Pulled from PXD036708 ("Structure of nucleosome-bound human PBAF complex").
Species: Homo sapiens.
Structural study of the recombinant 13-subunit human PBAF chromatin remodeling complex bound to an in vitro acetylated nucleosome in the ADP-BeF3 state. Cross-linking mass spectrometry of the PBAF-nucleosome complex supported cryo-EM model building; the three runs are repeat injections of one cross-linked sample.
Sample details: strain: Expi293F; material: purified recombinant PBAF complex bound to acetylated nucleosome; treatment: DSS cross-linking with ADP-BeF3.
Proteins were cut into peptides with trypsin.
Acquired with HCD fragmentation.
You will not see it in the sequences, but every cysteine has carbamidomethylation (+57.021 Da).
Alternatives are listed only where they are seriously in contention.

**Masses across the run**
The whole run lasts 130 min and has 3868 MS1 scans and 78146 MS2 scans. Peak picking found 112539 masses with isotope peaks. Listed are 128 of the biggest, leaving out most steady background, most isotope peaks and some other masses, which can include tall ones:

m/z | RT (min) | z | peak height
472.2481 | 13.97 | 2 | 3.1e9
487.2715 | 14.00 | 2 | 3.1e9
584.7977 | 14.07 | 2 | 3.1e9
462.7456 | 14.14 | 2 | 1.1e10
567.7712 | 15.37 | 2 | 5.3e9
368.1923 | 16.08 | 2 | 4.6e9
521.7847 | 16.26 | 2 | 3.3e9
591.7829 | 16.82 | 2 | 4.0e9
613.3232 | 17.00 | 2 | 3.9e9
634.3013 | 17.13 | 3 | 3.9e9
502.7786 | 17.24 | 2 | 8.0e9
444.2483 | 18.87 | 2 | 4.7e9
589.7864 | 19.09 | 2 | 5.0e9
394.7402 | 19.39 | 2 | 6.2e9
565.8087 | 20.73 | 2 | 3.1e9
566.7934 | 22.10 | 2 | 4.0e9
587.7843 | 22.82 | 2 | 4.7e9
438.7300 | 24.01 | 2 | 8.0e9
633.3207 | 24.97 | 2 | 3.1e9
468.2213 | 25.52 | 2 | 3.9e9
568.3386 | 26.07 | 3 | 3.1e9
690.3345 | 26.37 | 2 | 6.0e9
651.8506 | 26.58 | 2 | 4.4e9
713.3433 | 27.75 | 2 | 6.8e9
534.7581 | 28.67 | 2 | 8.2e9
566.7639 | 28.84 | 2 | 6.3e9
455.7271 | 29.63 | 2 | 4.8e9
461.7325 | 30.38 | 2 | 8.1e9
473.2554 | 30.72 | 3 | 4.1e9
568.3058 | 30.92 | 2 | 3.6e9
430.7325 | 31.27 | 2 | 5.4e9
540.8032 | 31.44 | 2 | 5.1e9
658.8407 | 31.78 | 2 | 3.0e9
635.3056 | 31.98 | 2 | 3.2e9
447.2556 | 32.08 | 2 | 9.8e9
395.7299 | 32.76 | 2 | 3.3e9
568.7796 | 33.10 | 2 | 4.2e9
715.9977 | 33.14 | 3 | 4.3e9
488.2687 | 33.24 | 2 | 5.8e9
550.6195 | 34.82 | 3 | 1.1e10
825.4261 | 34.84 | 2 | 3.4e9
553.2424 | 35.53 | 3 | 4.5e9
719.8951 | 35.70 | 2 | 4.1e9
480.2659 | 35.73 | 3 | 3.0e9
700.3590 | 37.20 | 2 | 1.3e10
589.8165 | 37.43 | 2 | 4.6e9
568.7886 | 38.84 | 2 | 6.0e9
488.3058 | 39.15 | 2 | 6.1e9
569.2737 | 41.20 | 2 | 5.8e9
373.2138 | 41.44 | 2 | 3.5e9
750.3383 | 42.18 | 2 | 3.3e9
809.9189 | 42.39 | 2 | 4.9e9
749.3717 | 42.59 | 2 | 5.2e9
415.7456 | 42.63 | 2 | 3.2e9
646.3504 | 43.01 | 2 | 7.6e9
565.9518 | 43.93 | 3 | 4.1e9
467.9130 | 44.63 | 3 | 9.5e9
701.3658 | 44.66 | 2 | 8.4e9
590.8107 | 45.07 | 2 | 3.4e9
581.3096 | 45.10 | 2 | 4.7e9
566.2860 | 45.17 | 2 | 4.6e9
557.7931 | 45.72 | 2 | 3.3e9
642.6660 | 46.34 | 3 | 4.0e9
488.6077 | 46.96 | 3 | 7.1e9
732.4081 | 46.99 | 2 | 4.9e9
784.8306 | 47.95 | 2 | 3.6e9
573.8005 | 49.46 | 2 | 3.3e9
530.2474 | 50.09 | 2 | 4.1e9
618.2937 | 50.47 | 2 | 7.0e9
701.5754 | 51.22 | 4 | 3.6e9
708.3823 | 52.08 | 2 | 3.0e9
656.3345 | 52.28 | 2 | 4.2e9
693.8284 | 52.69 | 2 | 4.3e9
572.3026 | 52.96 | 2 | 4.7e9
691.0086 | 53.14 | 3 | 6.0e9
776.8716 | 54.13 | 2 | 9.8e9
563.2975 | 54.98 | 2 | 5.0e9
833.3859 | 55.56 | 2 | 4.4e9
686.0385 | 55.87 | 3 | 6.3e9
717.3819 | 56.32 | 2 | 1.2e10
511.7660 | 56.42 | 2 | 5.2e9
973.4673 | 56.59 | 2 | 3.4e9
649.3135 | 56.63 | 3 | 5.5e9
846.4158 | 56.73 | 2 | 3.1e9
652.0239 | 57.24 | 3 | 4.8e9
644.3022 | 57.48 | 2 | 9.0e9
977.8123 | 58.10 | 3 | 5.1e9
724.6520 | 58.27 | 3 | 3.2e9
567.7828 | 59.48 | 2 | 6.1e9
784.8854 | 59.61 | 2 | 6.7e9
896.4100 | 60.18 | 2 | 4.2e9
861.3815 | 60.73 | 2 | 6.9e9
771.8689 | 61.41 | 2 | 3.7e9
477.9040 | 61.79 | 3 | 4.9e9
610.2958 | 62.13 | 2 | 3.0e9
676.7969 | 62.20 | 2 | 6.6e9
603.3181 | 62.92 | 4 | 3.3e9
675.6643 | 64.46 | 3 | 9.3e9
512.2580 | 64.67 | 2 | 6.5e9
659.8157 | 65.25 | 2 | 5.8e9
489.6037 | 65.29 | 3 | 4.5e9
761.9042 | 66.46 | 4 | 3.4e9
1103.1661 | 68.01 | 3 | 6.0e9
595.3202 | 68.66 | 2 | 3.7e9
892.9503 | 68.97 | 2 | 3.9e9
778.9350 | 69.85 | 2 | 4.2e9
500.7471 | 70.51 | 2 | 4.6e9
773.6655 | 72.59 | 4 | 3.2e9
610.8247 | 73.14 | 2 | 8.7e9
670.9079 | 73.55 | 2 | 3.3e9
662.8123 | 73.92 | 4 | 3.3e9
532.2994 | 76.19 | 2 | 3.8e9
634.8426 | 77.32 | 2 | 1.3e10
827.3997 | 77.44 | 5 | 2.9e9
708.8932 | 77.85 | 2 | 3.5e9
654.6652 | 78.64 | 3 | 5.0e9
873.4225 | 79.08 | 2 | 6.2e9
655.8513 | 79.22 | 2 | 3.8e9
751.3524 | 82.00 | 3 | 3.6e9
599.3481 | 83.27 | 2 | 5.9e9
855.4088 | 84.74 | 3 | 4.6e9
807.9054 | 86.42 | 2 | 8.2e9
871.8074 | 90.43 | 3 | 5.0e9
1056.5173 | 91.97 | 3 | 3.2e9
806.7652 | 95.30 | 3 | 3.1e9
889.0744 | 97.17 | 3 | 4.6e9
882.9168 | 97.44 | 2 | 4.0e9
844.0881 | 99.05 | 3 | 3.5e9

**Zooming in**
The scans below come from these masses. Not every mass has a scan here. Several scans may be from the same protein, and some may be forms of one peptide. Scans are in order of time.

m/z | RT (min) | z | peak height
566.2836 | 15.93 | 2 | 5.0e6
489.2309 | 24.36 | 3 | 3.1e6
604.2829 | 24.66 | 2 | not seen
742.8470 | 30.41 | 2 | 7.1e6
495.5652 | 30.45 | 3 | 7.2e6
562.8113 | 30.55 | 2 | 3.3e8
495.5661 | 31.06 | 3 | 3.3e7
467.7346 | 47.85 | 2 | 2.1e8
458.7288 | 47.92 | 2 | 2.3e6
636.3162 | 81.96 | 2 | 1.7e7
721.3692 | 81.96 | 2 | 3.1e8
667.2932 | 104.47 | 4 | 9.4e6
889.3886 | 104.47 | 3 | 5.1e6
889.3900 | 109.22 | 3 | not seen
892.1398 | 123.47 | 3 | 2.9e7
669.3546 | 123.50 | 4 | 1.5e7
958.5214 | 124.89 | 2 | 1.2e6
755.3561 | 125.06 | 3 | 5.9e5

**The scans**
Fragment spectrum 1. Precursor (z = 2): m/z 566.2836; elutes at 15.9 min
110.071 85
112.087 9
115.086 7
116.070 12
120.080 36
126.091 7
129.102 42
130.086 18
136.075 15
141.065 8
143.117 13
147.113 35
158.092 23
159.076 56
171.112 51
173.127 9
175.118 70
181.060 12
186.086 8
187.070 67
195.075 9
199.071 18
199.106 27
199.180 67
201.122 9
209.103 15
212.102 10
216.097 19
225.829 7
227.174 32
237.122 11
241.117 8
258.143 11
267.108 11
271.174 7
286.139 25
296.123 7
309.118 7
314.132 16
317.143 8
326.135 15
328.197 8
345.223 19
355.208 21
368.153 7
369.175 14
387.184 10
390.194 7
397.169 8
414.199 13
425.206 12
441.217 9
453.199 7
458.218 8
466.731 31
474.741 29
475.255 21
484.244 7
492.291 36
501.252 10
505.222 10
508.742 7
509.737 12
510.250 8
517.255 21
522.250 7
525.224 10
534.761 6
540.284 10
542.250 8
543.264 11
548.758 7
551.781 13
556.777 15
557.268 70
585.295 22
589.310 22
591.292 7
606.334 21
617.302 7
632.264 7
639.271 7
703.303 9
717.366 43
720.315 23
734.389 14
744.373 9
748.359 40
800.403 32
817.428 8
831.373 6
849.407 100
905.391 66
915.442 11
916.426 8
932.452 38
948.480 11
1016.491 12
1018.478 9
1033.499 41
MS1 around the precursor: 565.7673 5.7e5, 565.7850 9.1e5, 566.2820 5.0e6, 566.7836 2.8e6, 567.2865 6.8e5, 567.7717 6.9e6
Fragment matches:
| m/z | ion |
|---|---|
| 147.113 | y1 +K |
| 390.194 | y3 +NE |
| 505.222 | y4 +D |
| 317.143 | y5 2+ +Q |
| 720.315 | y6 +S |
| 905.391 | y8 +GQ |
| 453.199 | y8 2+ |
| 1018.478 | y9 +L |
| 509.737 | y9 2+ |
| 227.174 | b2 +LL |
| 129.102 | y1-H2O |
| 130.086 | y1-NH3 |
| 258.143 | y2-H2O |
| 199.180 | a2 |
| 557.268 | precursor-H2O 2+ |
Best hit: LLGQSQDNEK
Certainty: very high

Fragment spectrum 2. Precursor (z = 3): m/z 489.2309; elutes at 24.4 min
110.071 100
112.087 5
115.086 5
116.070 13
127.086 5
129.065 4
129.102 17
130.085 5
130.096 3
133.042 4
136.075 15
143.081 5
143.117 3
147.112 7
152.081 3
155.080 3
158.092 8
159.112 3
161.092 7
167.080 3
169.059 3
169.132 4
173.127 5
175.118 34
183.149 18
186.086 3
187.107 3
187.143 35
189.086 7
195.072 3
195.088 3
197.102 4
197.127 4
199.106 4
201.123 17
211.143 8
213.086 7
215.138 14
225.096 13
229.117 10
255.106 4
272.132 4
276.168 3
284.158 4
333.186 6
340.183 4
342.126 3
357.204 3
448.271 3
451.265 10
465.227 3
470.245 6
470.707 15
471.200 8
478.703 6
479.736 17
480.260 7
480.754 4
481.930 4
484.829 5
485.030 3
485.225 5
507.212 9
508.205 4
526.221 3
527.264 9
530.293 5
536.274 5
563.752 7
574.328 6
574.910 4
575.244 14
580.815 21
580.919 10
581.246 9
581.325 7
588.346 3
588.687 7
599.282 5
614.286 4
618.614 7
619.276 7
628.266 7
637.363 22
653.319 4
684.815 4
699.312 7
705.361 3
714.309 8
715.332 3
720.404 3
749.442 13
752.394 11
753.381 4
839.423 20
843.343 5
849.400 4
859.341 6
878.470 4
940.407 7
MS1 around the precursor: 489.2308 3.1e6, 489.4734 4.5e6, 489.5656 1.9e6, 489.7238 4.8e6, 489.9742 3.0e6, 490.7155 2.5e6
Fragment matches:
| m/z | ion |
|---|---|
| 175.118 | y1 +R |
| 276.168 | y2 +T |
| 333.186 | y3 +G |
| 470.245 | y4 +H |
| 527.264 | y5 +G |
| 699.312 | y7 +GD |
| 859.341 | y8 +C |
| 478.703 | y9 2+ +P |
| 507.212 | y10 2+ +G |
| 563.752 | y11 2+ +L |
| 628.266 | y12 2+ +E |
| 684.815 | y13 2+ +L |
| 211.143 | b2 +PL |
| 340.183 | b3 +E |
| 158.092 | y1-NH3 |
| 619.276 | y12-H2O 2+ |
| 183.149 | a2 |
| 110.071 | H immonium |
| 112.087 | R-NH3 immonium |
| 133.042 | C(cam) immonium |
Best hit: PLELGPCGDGHGTR
Certainty: very high

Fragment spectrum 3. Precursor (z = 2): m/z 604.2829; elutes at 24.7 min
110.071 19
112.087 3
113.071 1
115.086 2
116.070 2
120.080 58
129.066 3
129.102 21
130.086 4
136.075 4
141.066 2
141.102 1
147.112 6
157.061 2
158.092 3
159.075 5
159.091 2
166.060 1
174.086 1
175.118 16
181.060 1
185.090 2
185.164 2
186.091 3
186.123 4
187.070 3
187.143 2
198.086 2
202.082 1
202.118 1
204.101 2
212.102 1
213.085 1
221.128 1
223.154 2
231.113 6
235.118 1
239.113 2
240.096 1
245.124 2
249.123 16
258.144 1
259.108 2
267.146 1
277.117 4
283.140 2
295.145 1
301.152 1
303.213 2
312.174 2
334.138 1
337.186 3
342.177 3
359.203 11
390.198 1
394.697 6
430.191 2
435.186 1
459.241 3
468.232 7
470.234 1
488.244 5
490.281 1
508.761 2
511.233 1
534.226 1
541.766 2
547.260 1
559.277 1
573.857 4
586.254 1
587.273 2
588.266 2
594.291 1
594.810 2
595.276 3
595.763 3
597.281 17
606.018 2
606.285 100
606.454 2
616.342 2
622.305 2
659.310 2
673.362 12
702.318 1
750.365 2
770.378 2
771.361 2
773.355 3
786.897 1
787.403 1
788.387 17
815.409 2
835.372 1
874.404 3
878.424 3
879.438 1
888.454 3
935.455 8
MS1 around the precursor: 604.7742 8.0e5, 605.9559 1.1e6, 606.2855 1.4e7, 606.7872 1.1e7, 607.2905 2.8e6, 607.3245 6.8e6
Fragment matches:
| m/z | ion |
|---|---|
| 175.118 | y1 +R |
| 312.174 | y2 +H |
| 459.241 | y3 +F |
| 622.305 | y4 +Y |
| 750.365 | y5 +Q |
| 878.424 | y6 +Q |
| 547.260 | y8 2+ +SQ |
| 202.082 | b2 +NS |
| 586.254 | b5 +QQQ |
| 158.092 | y1-NH3 |
| 174.086 | a2 |
| 595.276 | precursor-H2O 2+ |
| 595.763 | precursor-NH3 2+ |
| 110.071 | H immonium |
| 112.087 | R-NH3 immonium |
| 120.080 | F immonium |
| 136.075 | Y immonium |
Best hit: NSQQQYFHR
Certainty: high

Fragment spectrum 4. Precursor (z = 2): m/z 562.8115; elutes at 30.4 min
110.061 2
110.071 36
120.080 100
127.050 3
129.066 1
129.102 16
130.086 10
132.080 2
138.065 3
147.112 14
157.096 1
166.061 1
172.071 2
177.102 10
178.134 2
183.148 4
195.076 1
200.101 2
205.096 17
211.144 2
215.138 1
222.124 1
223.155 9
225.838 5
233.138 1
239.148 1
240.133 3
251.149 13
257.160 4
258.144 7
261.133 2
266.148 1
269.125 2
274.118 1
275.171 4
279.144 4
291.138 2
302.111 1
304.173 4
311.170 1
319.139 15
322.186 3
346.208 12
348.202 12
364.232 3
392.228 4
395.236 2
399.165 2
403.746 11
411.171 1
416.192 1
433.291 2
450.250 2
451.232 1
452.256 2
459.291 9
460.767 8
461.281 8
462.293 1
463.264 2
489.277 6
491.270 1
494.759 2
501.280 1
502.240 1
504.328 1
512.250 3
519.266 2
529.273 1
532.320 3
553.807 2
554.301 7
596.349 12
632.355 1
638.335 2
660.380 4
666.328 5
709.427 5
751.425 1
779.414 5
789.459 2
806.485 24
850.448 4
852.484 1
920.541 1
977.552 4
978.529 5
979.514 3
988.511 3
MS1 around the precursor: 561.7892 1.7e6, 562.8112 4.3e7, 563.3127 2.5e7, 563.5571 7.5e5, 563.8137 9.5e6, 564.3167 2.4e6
Fragment matches:
| m/z | ion |
|---|---|
| 147.112 | y1 +K |
| 275.171 | y2 +Q |
| 346.208 | y3 +A |
| 459.291 | y4 +I |
| 596.349 | y5 +H |
| 709.427 | y6 +L |
| 806.485 | y7 +P |
| 403.746 | y7 2+ |
| 460.767 | y8 2+ +N |
| 977.552 | y9 +G |
| 489.277 | y9 2+ |
| 205.096 | b2 +FG |
| 319.139 | b3 +N |
| 416.192 | b4 +P |
| 529.273 | b5 +L |
| 666.328 | b6 +H |
| 779.414 | b7 +I |
| 850.448 | b8 +A |
| 129.102 | y1-H2O |
| 130.086 | y1-NH3 |
| 257.160 | y2-H2O |
| 258.144 | y2-NH3 |
| 789.459 | y7-NH3 |
| 395.236 | y7-NH3 2+ |
| 452.256 | y8-NH3 2+ |
| 302.111 | b3-NH3 |
| 399.165 | b4-NH3 |
| 512.250 | b5-NH3 |
| 177.102 | a2 |
| 501.280 | a5 |
| 638.335 | a6 |
| 751.425 | a7 |
| 553.807 | precursor-H2O 2+ |
| 554.301 | precursor-NH3 2+ |
| 172.071 | internal GN |
| 183.148 | internal PL-CO |
| 200.101 | internal AQ |
| 211.144 | internal PL |
| 223.155 | internal LH-CO |
| 251.149 | internal LH |
| 269.125 | internal GNP |
| 322.186 | internal HIA |
| 348.202 | internal PLH |
| 364.232 | internal LHI |
| 532.320 | internal PLHIA |
| 660.380 | internal PLHIAQ |
| 110.071 | H immonium |
| 120.080 | F immonium |
Best hit: FGNPLHIAQK
Certainty: very high

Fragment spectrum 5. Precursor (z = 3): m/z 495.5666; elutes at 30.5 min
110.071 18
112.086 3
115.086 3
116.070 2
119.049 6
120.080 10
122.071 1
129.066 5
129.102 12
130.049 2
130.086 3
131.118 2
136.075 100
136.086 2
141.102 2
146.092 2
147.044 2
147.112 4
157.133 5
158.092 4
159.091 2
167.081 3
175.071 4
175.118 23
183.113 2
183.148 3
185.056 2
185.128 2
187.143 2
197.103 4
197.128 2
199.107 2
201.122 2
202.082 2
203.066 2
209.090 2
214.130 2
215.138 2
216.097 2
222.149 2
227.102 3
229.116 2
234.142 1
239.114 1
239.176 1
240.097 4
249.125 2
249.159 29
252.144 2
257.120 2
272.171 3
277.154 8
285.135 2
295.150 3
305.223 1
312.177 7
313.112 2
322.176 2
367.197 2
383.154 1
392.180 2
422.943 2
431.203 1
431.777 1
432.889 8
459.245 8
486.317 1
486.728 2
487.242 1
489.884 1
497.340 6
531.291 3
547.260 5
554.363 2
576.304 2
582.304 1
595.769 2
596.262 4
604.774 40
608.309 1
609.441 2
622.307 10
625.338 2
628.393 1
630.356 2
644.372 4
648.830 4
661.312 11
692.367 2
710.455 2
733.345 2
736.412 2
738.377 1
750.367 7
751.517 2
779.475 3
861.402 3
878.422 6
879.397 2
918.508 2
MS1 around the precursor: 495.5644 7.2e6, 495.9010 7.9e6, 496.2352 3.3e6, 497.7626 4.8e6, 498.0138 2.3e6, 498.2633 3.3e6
Compared with scan 3, the neutral mass is about 277.13 Da heavier. The peaks in common include scan 3's y1, y2, y3, y4, y5, y6 and y8 2+.
Fragment matches:
| m/z | ion |
|---|---|
| 175.118 | y1 +R |
| 312.177 | y2 +H |
| 459.245 | y3 +F |
| 622.307 | y4 +Y |
| 750.367 | y5 +Q |
| 878.422 | y6 +Q |
| 547.260 | y8 2+ +SQ |
| 604.774 | y9 2+ +N[Deamidated] |
| 661.312 | y10 2+ +L |
| 277.154 | b2 +YL |
| 392.180 | b3 +N[Deamidated] |
| 158.092 | y1-NH3 |
| 295.150 | y2-NH3 |
| 733.345 | y5-NH3 |
| 861.402 | y6-NH3 |
| 431.203 | y6-NH3 2+ |
| 595.769 | y9-H2O 2+ |
| 596.262 | y9-NH3 2+ |
| 249.159 | a2 |
| 175.071 | internal N[Deamidated]S-CO |
| 185.056 | internal N[Deamidated]S-H2O |
| 201.122 | internal LN[Deamidated]-CO |
| 203.066 | internal N[Deamidated]S |
| 216.097 | internal SQ |
| 229.116 | internal LN[Deamidated] |
| 285.135 | internal FH |
| 110.071 | H immonium |
| 112.086 | R-NH3 immonium |
| 120.080 | F immonium |
| 136.075 | Y immonium |
Best hit: YLN[Deamidated]SQQQYFHR
Certainty: very high

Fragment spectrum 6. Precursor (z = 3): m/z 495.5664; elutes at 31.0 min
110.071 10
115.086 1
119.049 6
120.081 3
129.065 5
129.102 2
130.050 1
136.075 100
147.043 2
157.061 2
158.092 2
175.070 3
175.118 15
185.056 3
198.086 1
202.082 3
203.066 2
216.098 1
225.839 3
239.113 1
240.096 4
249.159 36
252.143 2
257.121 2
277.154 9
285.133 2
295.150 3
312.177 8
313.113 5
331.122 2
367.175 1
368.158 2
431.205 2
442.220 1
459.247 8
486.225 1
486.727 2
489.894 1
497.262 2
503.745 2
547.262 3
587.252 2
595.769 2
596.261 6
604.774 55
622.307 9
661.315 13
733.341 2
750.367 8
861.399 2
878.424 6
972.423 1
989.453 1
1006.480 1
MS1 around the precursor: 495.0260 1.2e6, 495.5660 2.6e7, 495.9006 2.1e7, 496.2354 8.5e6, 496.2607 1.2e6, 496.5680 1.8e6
The same precursor as scan 5. Recurring here: scan 5's y2, y3, y4, y5, y6, y8 2+, y9 2+ and y10 2+.
Fragment matches:
| m/z | ion |
|---|---|
| 175.118 | y1 +R |
| 312.177 | y2 +H |
| 459.247 | y3 +F |
| 622.307 | y4 +Y |
| 750.367 | y5 +Q |
| 878.424 | y6 +Q |
| 1006.480 | y7 +Q |
| 503.745 | y7 2+ |
| 547.262 | y8 2+ +S |
| 604.774 | y9 2+ +N[Deamidated] |
| 661.315 | y10 2+ +L |
| 277.154 | b2 +YL |
| 158.092 | y1-NH3 |
| 295.150 | y2-NH3 |
| 442.220 | y3-NH3 |
| 733.341 | y5-NH3 |
| 367.175 | y5-NH3 2+ |
| 861.399 | y6-NH3 |
| 431.205 | y6-NH3 2+ |
| 989.453 | y7-NH3 |
| 595.769 | y9-H2O 2+ |
| 596.261 | y9-NH3 2+ |
| 249.159 | a2 |
| 489.894 | precursor-NH3 3+ |
| 175.070 | internal N[Deamidated]S-CO |
| 185.056 | internal N[Deamidated]S-H2O |
| 198.086 | internal SQ-H2O |
| 203.066 | internal N[Deamidated]S |
| 216.098 | internal SQ |
| 285.133 | internal FH |
| 313.113 | internal N[Deamidated]SQ-H2O |
| 331.122 | internal N[Deamidated]SQ |
| 110.071 | H immonium |
| 120.081 | F immonium |
| 136.075 | Y immonium |
Best hit: YLN[Deamidated]SQQQYFHR
Certainty: very high

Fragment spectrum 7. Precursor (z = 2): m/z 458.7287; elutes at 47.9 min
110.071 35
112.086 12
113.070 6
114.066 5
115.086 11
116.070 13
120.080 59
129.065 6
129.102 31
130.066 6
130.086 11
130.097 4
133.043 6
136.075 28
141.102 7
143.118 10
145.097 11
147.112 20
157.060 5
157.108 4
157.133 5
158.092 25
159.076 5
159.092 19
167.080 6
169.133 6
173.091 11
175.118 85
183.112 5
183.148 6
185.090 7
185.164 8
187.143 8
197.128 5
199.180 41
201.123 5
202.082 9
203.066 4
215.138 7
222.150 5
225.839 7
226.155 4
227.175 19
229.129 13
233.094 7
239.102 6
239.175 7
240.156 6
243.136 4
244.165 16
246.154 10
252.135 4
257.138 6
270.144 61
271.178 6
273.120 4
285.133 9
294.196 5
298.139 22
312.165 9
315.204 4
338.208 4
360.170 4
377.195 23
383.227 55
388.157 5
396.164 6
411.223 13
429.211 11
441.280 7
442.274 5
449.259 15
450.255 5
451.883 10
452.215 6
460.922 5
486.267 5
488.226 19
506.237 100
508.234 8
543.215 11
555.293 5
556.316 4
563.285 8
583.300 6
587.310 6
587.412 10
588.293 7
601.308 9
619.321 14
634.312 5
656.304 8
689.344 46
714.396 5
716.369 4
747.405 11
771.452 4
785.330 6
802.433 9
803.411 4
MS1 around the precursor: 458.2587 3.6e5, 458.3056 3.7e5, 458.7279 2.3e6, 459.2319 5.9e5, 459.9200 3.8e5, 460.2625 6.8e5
Fragment matches:
| m/z | ion |
|---|---|
| 175.118 | y1 +R |
| 246.154 | y2 +A |
| 377.195 | y3 +M |
| 506.237 | y4 +E |
| 619.321 | y5 +L |
| 298.139 | b3 +SD[Dehydrated]L |
| 411.223 | b4 +L |
| 157.108 | y1-H2O |
| 158.092 | y1-NH3 |
| 229.129 | y2-NH3 |
| 360.170 | y3-NH3 |
| 488.226 | y4-H2O |
| 601.308 | y5-H2O |
| 714.396 | y6-H2O |
| 157.060 | a2 |
| 270.144 | a3 |
| 383.227 | a4 |
| 112.086 | R-NH3 immonium |
Best hit: SD[Dehydrated]LLEMAR
Certainty: very low
Not ruled out: S[Dehydrated]DLLEMAR [very low]
Too few site-determining ions to place the modification firmly.

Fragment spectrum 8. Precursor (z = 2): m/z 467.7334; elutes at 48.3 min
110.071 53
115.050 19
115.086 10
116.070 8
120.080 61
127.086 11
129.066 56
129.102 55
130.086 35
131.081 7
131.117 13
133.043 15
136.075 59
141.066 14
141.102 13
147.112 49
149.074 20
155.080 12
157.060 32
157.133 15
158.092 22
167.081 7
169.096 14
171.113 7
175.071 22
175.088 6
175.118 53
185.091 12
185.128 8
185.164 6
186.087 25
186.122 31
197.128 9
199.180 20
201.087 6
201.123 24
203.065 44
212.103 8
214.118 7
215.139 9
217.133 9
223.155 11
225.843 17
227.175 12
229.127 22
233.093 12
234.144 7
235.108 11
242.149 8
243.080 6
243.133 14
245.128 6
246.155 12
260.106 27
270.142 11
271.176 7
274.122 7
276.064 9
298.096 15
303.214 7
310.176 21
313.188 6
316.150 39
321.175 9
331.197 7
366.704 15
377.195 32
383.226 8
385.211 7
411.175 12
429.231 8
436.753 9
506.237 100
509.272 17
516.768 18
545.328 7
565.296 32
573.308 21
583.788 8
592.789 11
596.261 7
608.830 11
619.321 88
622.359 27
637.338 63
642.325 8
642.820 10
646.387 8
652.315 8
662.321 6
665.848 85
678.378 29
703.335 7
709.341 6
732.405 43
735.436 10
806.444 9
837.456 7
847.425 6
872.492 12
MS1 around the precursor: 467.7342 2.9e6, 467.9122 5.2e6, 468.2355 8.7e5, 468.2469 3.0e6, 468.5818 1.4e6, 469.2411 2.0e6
Fragment matches:
| m/z | ion |
|---|---|
| 175.118 | y1 +R |
| 246.155 | y2 +A |
| 377.195 | y3 +M |
| 506.237 | y4 +E |
| 619.321 | y5 +L |
| 732.405 | y6 +L |
| 366.704 | y6 2+ |
| 847.425 | y7 +D |
| 203.065 | b2 +SD |
| 316.150 | b3 +L |
| 429.231 | b4 +L |
| 158.092 | y1-NH3 |
| 229.127 | y2-NH3 |
| 175.071 | a2 |
Best hit: SDLLEMAR
Certainty: very high

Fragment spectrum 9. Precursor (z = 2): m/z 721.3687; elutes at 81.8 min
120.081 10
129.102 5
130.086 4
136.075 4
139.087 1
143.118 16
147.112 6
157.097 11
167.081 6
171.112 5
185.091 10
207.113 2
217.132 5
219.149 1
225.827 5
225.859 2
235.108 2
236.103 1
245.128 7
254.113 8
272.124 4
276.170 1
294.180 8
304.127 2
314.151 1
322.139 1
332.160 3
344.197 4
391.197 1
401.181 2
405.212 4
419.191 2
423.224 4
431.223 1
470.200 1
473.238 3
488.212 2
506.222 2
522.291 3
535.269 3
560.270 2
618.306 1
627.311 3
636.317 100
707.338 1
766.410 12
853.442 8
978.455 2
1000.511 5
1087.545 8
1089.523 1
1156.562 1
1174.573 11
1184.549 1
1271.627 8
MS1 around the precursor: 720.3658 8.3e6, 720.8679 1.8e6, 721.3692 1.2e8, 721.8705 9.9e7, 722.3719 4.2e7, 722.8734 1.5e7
Fragment matches:
| m/z | ion |
|---|---|
| 147.112 | y1 +K |
| 294.180 | y2 +F |
| 423.224 | y3 +E |
| 522.291 | y4 +V |
| 766.410 | y6 +PF |
| 853.442 | y7 +S |
| 1000.511 | y8 +F |
| 1087.545 | y9 +S |
| 1174.573 | y10 +S |
| 1271.627 | y11 +P |
| 636.317 | y11 2+ |
| 171.112 | b2 +AV |
| 129.102 | y1-H2O |
| 130.086 | y1-NH3 |
| 276.170 | y2-H2O |
| 405.212 | y3-H2O |
| 535.269 | y9-H2O 2+ |
| 1156.562 | y10-H2O |
| 627.311 | y11-H2O 2+ |
| 143.118 | a2 |
| 157.097 | internal PS-CO |
| 167.081 | internal PS-H2O |
| 185.091 | internal PS |
| 207.113 | internal SF-CO |
| 217.132 | internal PF-CO |
| 235.108 | internal SF |
| 245.128 | internal PF |
| 254.113 | internal PSS-H2O |
| 272.124 | internal PSS |
| 304.127 | internal SSF-H2O |
| 314.151 | internal FSP-H2O |
| 322.139 | internal SSF |
| 332.160 | internal FSP |
| 344.197 | internal PFV |
| 419.191 | internal PSSF |
| 473.238 | internal PFVE |
| 506.222 | internal PSSFS |
| 120.081 | F immonium |
Best hit: AVPSSFSPFVEFK
Certainty: very high

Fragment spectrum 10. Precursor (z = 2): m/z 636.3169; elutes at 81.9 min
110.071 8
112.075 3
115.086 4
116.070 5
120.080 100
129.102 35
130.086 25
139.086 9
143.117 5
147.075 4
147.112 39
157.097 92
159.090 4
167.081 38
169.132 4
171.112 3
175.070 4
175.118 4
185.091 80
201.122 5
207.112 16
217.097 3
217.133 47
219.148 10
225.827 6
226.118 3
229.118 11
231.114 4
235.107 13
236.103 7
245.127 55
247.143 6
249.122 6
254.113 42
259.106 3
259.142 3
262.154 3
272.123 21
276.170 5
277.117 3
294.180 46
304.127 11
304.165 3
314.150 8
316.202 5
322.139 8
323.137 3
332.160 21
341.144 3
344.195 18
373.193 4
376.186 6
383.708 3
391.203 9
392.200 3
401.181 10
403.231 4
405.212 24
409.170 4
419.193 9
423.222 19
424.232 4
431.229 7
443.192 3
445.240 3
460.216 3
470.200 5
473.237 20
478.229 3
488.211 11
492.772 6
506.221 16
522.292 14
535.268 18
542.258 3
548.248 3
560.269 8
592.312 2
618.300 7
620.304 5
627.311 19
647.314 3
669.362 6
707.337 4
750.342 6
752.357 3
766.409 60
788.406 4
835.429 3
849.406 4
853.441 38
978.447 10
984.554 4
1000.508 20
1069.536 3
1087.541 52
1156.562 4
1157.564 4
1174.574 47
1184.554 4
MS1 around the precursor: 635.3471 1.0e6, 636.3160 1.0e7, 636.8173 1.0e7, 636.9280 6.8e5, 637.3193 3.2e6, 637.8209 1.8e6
Relative to scan 9, the neutral mass is about 170.10 Da lighter. The two peak together, so the shorter may have broken off the longer in the ion source. Shared peaks include that scan's y2, y3, y4, y6, y7, y8, y9 and y10.
Fragment matches:
| m/z | ion |
|---|---|
| 147.112 | y1 +K |
| 294.180 | y2 +F |
| 423.222 | y3 +E |
| 522.292 | y4 +V |
| 669.362 | y5 +F |
| 766.409 | y6 +P |
| 383.708 | y6 2+ |
| 853.441 | y7 +S |
| 1000.508 | y8 +F |
| 1087.541 | y9 +S |
| 1174.574 | y10 +S |
| 185.091 | b2 +PS |
| 272.123 | b3 +S |
| 419.193 | b4 +F |
| 506.221 | b5 +S |
| 750.342 | b7 +PF |
| 849.406 | b8 +V |
| 978.447 | b9 +E |
| 129.102 | y1-H2O |
| 130.086 | y1-NH3 |
| 276.170 | y2-H2O |
| 405.212 | y3-H2O |
| 835.429 | y7-H2O |
| 1069.536 | y9-H2O |
| 535.268 | y9-H2O 2+ |
| 1156.562 | y10-H2O |
| 167.081 | b2-H2O |
| 254.113 | b3-H2O |
| 401.181 | b4-H2O |
| 488.211 | b5-H2O |
| 157.097 | a2 |
| 478.229 | a5 |
| 627.311 | precursor-H2O 2+ |
| 147.075 | internal SS-CO |
| 175.070 | internal SS |
| 201.122 | internal VE-CO |
| 207.112 | internal SF-CO |
| 217.097 | internal SF-H2O |
| 217.133 | internal PF-CO |
| 219.148 | internal FV-CO |
| 229.118 | internal VE |
| 235.107 | internal SF |
| 245.127 | internal PF |
| 247.143 | internal FV |
| 249.122 | internal EF-CO |
| 259.106 | internal EF-H2O |
| 277.117 | internal EF |
| 304.127 | internal SSF-H2O |
| 314.150 | internal FSP-H2O |
| 322.139 | internal SSF |
| 332.160 | internal FSP |
| 344.195 | internal PFV |
| 376.186 | internal FVE |
| 409.170 | internal SSFS |
| 431.229 | internal SPFV |
| 473.237 | internal PFVE |
| 620.304 | internal PFVEF |
| 120.080 | F immonium |
| 1157.564 | y10-H2O isotope |
Best hit: PSSFSPFVEFK
Certainty: very high

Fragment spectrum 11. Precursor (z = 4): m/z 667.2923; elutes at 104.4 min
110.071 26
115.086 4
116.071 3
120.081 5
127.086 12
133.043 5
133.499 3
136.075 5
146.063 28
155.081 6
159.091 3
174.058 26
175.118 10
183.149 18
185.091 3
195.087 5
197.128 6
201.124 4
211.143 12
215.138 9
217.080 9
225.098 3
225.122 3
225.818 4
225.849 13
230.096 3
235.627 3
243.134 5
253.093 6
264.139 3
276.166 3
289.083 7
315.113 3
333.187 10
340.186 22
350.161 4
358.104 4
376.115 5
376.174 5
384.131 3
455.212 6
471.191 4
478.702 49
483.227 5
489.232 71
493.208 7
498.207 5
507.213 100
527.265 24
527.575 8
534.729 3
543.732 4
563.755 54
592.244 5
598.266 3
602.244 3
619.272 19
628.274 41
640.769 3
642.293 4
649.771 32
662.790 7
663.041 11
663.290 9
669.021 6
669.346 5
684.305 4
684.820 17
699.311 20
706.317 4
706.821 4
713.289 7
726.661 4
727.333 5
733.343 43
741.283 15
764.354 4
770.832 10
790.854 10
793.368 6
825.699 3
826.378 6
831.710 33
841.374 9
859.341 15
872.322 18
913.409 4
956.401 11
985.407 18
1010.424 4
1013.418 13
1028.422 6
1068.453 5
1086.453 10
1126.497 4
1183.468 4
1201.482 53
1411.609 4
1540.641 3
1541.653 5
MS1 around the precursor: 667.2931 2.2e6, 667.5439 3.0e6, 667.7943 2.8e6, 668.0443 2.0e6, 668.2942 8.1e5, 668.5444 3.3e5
Compared with scan 2, the neutral mass is about 1200.47 Da heavier. Recurring here: scan 2's y5, y7, y8, y9 2+, y10 2+, y11 2+, y12 2+ and y13 2+. Shifted by that mass: scan 2's b2 to 1411.609 (b12 here), b3 to 1540.641 (b13 here).
Fragment matches:
| m/z | ion |
|---|---|
| 175.118 | y1 +R |
| 276.166 | y2 +T |
| 333.187 | y3 +G |
| 235.627 | y4 2+ +H |
| 527.265 | y5 +G |
| 264.139 | y5 2+ |
| 642.293 | y6 +D |
| 699.311 | y7 +G |
| 350.161 | y7 2+ |
| 859.341 | y8 +C |
| 956.401 | y9 +P |
| 478.702 | y9 2+ |
| 1013.418 | y10 +G |
| 507.213 | y10 2+ |
| 1126.497 | y11 +L |
| 563.755 | y11 2+ |
| 376.174 | y11 3+ |
| 628.274 | y12 2+ +E |
| 684.820 | y13 2+ +L |
| 733.343 | y14 2+ +P |
| 489.232 | y14 3+ |
| 790.854 | y15 2+ +D |
| 527.575 | y15 3+ |
| 841.374 | y16 2+ +T |
| 726.661 | y20 3+ |
| 764.354 | y21 3+ +L |
| 793.368 | y22 3+ +S |
| 831.710 | y23 3+ +D |
| 174.058 | b1 +[Acetyl]-M |
| 289.083 | b2 +D |
| 376.115 | b3 +S |
| 741.283 | b6 +LDH |
| 872.322 | b7 +M |
| 985.407 | b8 +L |
| 493.208 | b8 2+ |
| 1086.453 | b9 +T |
| 543.732 | b9 2+ |
| 1201.482 | b10 +D |
| 649.771 | b11 2+ +P |
| 1411.609 | b12 +L |
| 706.317 | b12 2+ |
| 1540.641 | b13 +E |
| 770.832 | b13 2+ |
| 498.207 | y10-H2O 2+ |
| 619.272 | y12-H2O 2+ |
| 358.104 | b3-H2O |
| 471.191 | b4-H2O |
| 1068.453 | b9-H2O |
| 534.729 | b9-H2O 2+ |
| 1183.468 | b10-H2O |
| 592.244 | b10-H2O 2+ |
| 640.769 | b11-H2O 2+ |
| 146.063 | a1 |
| 713.289 | a6 |
| 662.790 | precursor-H2O 4+ |
| 663.041 | precursor-NH3 4+ |
| 127.086 | internal GP-CO |
| 155.081 | internal GP |
| 183.149 | internal PL-CO |
| 195.087 | internal GH |
| 197.128 | internal LT-H2O |
| 201.124 | internal SL |
| 211.143 | internal PL |
| 215.138 | internal LT |
| 217.080 | internal TD |
| 225.098 | internal DH-CO |
| 225.122 | internal LE-H2O |
| 243.134 | internal LE |
| 253.093 | internal DH |
| 315.113 | internal GPC |
| 340.186 | internal PLE |
| 384.131 | internal DHM |
| 455.212 | internal DPLE |
| 110.071 | H immonium |
| 133.043 | C(cam) immonium |
| 663.290 | precursor-NH3 4+ isotope |
| 706.821 | b12 2+ isotope |
| 1541.653 | b13 isotope |
Best hit: [Acetyl]-MDSLDHMLTDPLELGPCGDGHGTR
Certainty: very high

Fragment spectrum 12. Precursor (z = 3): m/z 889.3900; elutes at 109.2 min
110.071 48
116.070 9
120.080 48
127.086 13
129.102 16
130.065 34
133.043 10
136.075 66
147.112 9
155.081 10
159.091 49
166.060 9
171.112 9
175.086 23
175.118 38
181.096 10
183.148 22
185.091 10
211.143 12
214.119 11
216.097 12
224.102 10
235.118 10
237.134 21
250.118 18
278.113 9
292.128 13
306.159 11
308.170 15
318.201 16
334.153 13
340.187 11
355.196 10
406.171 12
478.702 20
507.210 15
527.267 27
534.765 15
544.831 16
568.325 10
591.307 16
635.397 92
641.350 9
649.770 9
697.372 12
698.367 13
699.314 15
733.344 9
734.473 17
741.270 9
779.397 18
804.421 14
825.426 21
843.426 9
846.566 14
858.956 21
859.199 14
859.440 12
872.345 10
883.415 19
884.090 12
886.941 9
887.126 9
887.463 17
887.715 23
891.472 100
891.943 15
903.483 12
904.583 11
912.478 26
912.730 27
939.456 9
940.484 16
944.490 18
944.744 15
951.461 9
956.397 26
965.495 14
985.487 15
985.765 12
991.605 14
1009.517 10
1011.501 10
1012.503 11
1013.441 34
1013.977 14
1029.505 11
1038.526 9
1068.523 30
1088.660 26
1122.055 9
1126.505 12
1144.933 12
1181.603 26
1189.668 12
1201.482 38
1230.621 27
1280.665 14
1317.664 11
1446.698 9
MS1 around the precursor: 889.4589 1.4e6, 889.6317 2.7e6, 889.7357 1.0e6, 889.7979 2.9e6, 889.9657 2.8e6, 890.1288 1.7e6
The same neutral mass as scan 11, at another charge, but 5 min later. The peaks in common include that scan's y1, y5, y7, y9, y9 2+, y10 2+, y11 and y14 2+.
Fragment matches:
| m/z | ion |
|---|---|
| 175.118 | y1 +R |
| 527.267 | y5 |
| 699.314 | y7 +GD |
| 956.397 | y9 +PC |
| 478.702 | y9 2+ |
| 507.210 | y10 2+ +G |
| 1126.505 | y11 +L |
| 733.344 | y14 2+ +PLE |
| 1201.482 | b10 |
| 649.770 | b11 2+ +P |
| 110.071 | H immonium |
| 133.043 | C(cam) immonium |
Best hit: [Acetyl]-MDSLDHMLTDPLELGPCGDGHGTR
Certainty: high

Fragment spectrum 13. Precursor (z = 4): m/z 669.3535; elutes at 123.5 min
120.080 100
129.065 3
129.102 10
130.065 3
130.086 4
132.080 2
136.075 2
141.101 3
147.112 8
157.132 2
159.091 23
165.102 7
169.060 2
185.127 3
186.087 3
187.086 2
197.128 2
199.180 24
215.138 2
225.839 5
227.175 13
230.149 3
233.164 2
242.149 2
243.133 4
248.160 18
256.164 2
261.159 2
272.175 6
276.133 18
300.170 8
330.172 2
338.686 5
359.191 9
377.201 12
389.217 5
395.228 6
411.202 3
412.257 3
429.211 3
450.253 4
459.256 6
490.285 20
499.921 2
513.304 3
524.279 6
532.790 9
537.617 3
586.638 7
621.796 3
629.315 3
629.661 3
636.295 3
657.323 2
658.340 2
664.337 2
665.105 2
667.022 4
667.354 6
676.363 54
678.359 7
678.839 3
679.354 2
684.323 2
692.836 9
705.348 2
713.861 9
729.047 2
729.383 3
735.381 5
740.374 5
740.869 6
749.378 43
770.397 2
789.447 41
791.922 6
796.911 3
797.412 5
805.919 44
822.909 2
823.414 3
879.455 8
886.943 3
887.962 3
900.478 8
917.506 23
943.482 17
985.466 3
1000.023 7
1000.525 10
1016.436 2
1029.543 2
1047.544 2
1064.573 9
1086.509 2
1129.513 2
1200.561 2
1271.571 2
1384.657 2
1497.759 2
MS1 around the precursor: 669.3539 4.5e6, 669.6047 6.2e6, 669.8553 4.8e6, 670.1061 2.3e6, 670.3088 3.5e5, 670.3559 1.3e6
Fragment matches:
| m/z | ion |
|---|---|
| 147.112 | y1 +K |
| 248.160 | y2 +T |
| 377.201 | y3 +E |
| 490.285 | y4 +L |
| 676.363 | y5 +W |
| 338.686 | y5 2+ |
| 789.447 | y6 +L |
| 395.228 | y6 2+ |
| 917.506 | y7 +Q |
| 459.256 | y7 2+ |
| 1064.573 | y8 +F |
| 532.790 | y8 2+ |
| 227.175 | b2 +LL |
| 412.257 | b4 +GQ |
| 621.796 | b11 2+ |
| 713.861 | b13 2+ +LA |
| 1497.759 | b14 +A |
| 749.378 | b14 2+ |
| 805.919 | b15 2+ +L |
| 879.455 | b16 2+ +F |
| 943.482 | b17 2+ +Q |
| 1000.023 | b18 2+ +L |
| 129.102 | y1-H2O |
| 130.086 | y1-NH3 |
| 230.149 | y2-H2O |
| 359.191 | y3-H2O |
| 330.172 | y5-NH3 2+ |
| 900.478 | y7-NH3 |
| 450.253 | y7-H2O 2+ |
| 1047.544 | y8-NH3 |
| 524.279 | y8-NH3 2+ |
| 705.348 | b13-NH3 2+ |
| 740.374 | b14-H2O 2+ |
| 740.869 | b14-NH3 2+ |
| 796.911 | b15-H2O 2+ |
| 797.412 | b15-NH3 2+ |
| 199.180 | a2 |
| 665.105 | precursor-NH3 4+ |
| 157.132 | internal LA-CO |
| 185.127 | internal LA |
| 186.087 | internal GQ |
| 215.138 | internal EL-CO |
| 233.164 | internal LF-CO |
| 242.149 | internal QL |
| 243.133 | internal EL |
| 256.164 | internal LAA |
| 261.159 | internal LF |
| 272.175 | internal LW-CO |
| 276.133 | internal FQ |
| 300.170 | internal LW |
| 389.217 | internal LFQ |
| 411.202 | internal WLE-H2O |
| 429.211 | internal WLE |
| 120.080 | F immonium |
| 159.091 | W immonium |
| 1000.525 | b18 2+ isotope |
Best hit: LLGQSQDNEKELAALFQLWLETK
Certainty: very high

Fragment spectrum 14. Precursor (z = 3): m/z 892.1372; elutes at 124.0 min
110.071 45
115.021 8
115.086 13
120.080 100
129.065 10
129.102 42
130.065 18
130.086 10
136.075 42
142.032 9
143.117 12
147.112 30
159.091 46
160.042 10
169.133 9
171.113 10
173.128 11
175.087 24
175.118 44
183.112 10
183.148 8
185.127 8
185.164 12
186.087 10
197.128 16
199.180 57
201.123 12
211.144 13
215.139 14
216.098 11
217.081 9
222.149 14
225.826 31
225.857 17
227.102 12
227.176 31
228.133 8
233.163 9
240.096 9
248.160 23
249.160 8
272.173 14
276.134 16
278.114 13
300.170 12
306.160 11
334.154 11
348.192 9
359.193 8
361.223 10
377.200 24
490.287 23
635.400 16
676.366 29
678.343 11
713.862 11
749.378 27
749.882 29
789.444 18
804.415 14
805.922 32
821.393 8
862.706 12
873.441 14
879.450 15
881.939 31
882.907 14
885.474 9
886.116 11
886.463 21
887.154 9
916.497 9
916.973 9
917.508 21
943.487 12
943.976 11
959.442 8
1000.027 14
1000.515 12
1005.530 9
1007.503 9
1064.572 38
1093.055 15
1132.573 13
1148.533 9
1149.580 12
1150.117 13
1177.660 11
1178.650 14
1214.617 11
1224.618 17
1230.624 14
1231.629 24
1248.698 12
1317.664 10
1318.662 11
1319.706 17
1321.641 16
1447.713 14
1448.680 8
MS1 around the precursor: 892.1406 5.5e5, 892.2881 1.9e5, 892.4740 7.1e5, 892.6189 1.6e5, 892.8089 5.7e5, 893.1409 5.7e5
Same neutral mass as scan 13, in a different charge state. The peaks in common include scan 13's y1, y2, y3, y4, y5, y6, y7 and y8.
Fragment matches:
| m/z | ion |
|---|---|
| 147.112 | y1 +K |
| 248.160 | y2 +T |
| 377.200 | y3 +E |
| 490.287 | y4 +L |
| 676.366 | y5 +W |
| 789.444 | y6 +L |
| 917.508 | y7 +Q |
| 1064.572 | y8 +F |
| 1177.660 | y9 +L |
| 1248.698 | y10 +A |
| 1224.618 | y21 2+ |
| 227.176 | b2 +LL |
| 678.343 | b12 2+ |
| 713.862 | b13 2+ +A |
| 749.378 | b14 2+ +A |
| 805.922 | b15 2+ +L |
| 879.450 | b16 2+ +F |
| 943.487 | b17 2+ +Q |
| 1000.027 | b18 2+ +L |
| 129.102 | y1-H2O |
| 130.086 | y1-NH3 |
| 359.193 | y3-H2O |
| 199.180 | a2 |
| 886.463 | precursor-NH3 3+ |
| 120.080 | F immonium |
| 159.091 | W immonium |
| 749.882 | b14 2+ isotope |
Best hit: LLGQSQDNEKELAALFQLWLETK
Certainty: very high

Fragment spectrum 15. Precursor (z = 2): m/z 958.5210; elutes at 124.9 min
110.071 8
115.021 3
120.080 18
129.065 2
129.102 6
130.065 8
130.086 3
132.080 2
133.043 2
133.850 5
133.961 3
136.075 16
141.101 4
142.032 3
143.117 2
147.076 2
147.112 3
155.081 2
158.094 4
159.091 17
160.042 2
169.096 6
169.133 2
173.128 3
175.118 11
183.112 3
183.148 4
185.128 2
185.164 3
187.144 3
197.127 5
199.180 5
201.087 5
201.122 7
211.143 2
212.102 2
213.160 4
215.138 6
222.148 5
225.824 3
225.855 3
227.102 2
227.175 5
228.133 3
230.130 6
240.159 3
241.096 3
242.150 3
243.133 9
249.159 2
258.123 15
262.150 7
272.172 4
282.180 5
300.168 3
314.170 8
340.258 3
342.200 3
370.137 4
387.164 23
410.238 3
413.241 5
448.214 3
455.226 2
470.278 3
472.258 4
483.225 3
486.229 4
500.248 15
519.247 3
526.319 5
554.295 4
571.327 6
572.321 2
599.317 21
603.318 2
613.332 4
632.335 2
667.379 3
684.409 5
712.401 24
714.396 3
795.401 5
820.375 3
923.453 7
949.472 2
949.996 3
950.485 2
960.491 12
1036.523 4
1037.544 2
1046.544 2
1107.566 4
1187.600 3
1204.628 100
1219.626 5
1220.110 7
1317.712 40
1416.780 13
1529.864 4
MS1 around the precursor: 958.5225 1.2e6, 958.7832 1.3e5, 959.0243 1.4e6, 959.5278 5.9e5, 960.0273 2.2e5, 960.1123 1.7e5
Fragment matches:
| m/z | ion |
|---|---|
| 175.118 | y1 +R |
| 262.150 | y2 +S |
| 448.214 | y4 +GE |
| 519.247 | y5 +A |
| 632.335 | y6 +L |
| 795.401 | y7 +Y |
| 923.453 | y8 +Q |
| 1107.566 | y10 +AL |
| 554.295 | y10 2+ |
| 1204.628 | y11 +P |
| 1317.712 | y12 +L |
| 1416.780 | y13 +V |
| 1529.864 | y14 +L |
| 258.123 | b2 +WA |
| 387.164 | b3 +E |
| 500.248 | b4 +L |
| 599.317 | b5 +V |
| 712.401 | b6 +L |
| 158.094 | y1-NH3 |
| 1187.600 | y11-NH3 |
| 230.130 | a2 |
| 472.258 | a4 |
| 684.409 | a6 |
| 949.996 | precursor-NH3 2+ |
| 129.065 | internal AG |
| 141.101 | internal PA-CO |
| 169.096 | internal PA |
| 183.148 | internal LP-CO |
| 185.128 | internal AL |
| 185.164 | internal LV-CO |
| 201.087 | internal AE |
| 211.143 | internal LP |
| 213.160 | internal LV |
| 215.138 | internal EL-CO |
| 242.150 | internal LQ |
| 243.133 | internal EL |
| 282.180 | internal LPA |
| 314.170 | internal AEL |
| 342.200 | internal ELV |
| 410.238 | internal PALQ |
| 413.241 | internal AELV |
| 136.075 | Y immonium |
| 159.091 | W immonium |
Best hit: WAELVLPALQYLAGESR
Certainty: high

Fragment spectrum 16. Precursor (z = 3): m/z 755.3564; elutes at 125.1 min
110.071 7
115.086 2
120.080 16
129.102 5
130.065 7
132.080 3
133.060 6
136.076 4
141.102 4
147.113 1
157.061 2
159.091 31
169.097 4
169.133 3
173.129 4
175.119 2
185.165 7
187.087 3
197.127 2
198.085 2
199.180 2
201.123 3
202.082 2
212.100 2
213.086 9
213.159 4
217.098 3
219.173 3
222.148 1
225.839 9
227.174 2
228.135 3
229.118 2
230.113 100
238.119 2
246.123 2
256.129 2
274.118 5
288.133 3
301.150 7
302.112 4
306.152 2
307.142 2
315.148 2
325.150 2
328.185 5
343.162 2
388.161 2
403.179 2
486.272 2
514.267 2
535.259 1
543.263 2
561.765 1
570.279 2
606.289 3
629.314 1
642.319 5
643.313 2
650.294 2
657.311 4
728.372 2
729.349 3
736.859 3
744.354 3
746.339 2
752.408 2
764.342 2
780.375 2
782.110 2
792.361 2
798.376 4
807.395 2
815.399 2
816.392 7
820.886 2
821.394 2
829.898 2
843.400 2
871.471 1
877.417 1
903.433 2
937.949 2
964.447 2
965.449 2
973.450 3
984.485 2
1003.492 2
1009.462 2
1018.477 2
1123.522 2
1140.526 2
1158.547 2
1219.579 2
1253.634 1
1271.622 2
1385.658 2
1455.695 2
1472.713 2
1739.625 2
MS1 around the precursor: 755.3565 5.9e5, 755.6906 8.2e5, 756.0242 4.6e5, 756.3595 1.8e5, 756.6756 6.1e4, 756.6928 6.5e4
Fragment matches:
| m/z | ion |
|---|---|
| 133.060 | y1 +N |
| 230.113 | y2 +P |
| 301.150 | y3 +A |
| 606.289 | y6 +FSA |
| 792.361 | y7 +W |
| 213.159 | b2 +VL |
| 328.185 | b3 +D |
| 514.267 | b4 +W |
| 642.319 | b5 +Q |
| 729.349 | b6 +S |
| 816.392 | b7 +S |
| 984.485 | b9 +PA |
| 1158.547 | b11 +SS |
| 1271.622 | b12 +L |
| 1385.658 | b13 +N |
| 1472.713 | b14 +S |
| 213.086 | y2-NH3 |
| 798.376 | b7-H2O |
| 1140.526 | b11-H2O |
| 1253.634 | b12-H2O |
| 1455.695 | b14-NH3 |
| 185.165 | a2 |
| 486.272 | a4 |
| 141.102 | internal PA-CO |
| 169.097 | internal PA |
| 173.129 | internal SL-CO |
| 201.123 | internal SL |
| 202.082 | internal NS |
| 228.135 | internal LN |
| 229.118 | internal LD |
| 238.119 | internal SPA-H2O |
| 246.123 | internal SW-CO |
| 256.129 | internal SPA |
| 274.118 | internal SW |
| 302.112 | internal DW |
| 343.162 | internal SSPA |
| 388.161 | internal NSW |
| 120.080 | F immonium |
| 159.091 | W immonium |
Best hit: VLDWQSSPASSLNSWFSAAPN
Certainty: very high

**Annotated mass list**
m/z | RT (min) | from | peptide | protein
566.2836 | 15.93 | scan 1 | LLGQSQDNEK | NFRKB
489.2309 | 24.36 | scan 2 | PLELGPCGDGHGTR | NFRKB
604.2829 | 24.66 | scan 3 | NSQQQYFHR | NFRKB
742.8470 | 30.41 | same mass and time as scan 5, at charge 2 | YLN[Deamidated]SQQQYFHR | NFRKB
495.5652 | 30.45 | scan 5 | YLN[Deamidated]SQQQYFHR | NFRKB
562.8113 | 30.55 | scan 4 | FGNPLHIAQK | NFRKB
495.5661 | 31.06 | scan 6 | YLN[Deamidated]SQQQYFHR | NFRKB
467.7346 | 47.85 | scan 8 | SDLLEMAR | NFRKB
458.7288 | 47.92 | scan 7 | SD[Dehydrated]LLEMAR (only a guess) | NFRKB, if the peptide is right
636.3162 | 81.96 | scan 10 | PSSFSPFVEFK | NFRKB
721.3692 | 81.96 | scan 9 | AVPSSFSPFVEFK | NFRKB
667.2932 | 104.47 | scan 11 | [Acetyl]-MDSLDHMLTDPLELGPCGDGHGTR | NFRKB
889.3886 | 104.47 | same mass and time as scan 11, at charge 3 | [Acetyl]-MDSLDHMLTDPLELGPCGDGHGTR | NFRKB
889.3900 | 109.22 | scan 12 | [Acetyl]-MDSLDHMLTDPLELGPCGDGHGTR | NFRKB
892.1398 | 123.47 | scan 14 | LLGQSQDNEKELAALFQLWLETK | NFRKB
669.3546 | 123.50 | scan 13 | LLGQSQDNEKELAALFQLWLETK | NFRKB
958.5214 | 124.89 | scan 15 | WAELVLPALQYLAGESR | NFRKB
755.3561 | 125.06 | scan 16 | VLDWQSSPASSLNSWFSAAPN | NFRKB

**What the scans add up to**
- Scans 1, 2, 3, 4, 5, 6, 8, 9, 10, 11, 12, 13, 14, 15 and 16: 12 peptides of Nuclear factor related to kappa-B-binding protein (NFRKB, Q6P4R8). These scans cover residues 1-24, 100-109, 135-145, 155-162, 402-452 and 460-482 of its 1299 residues. Scan 7 may belong here too.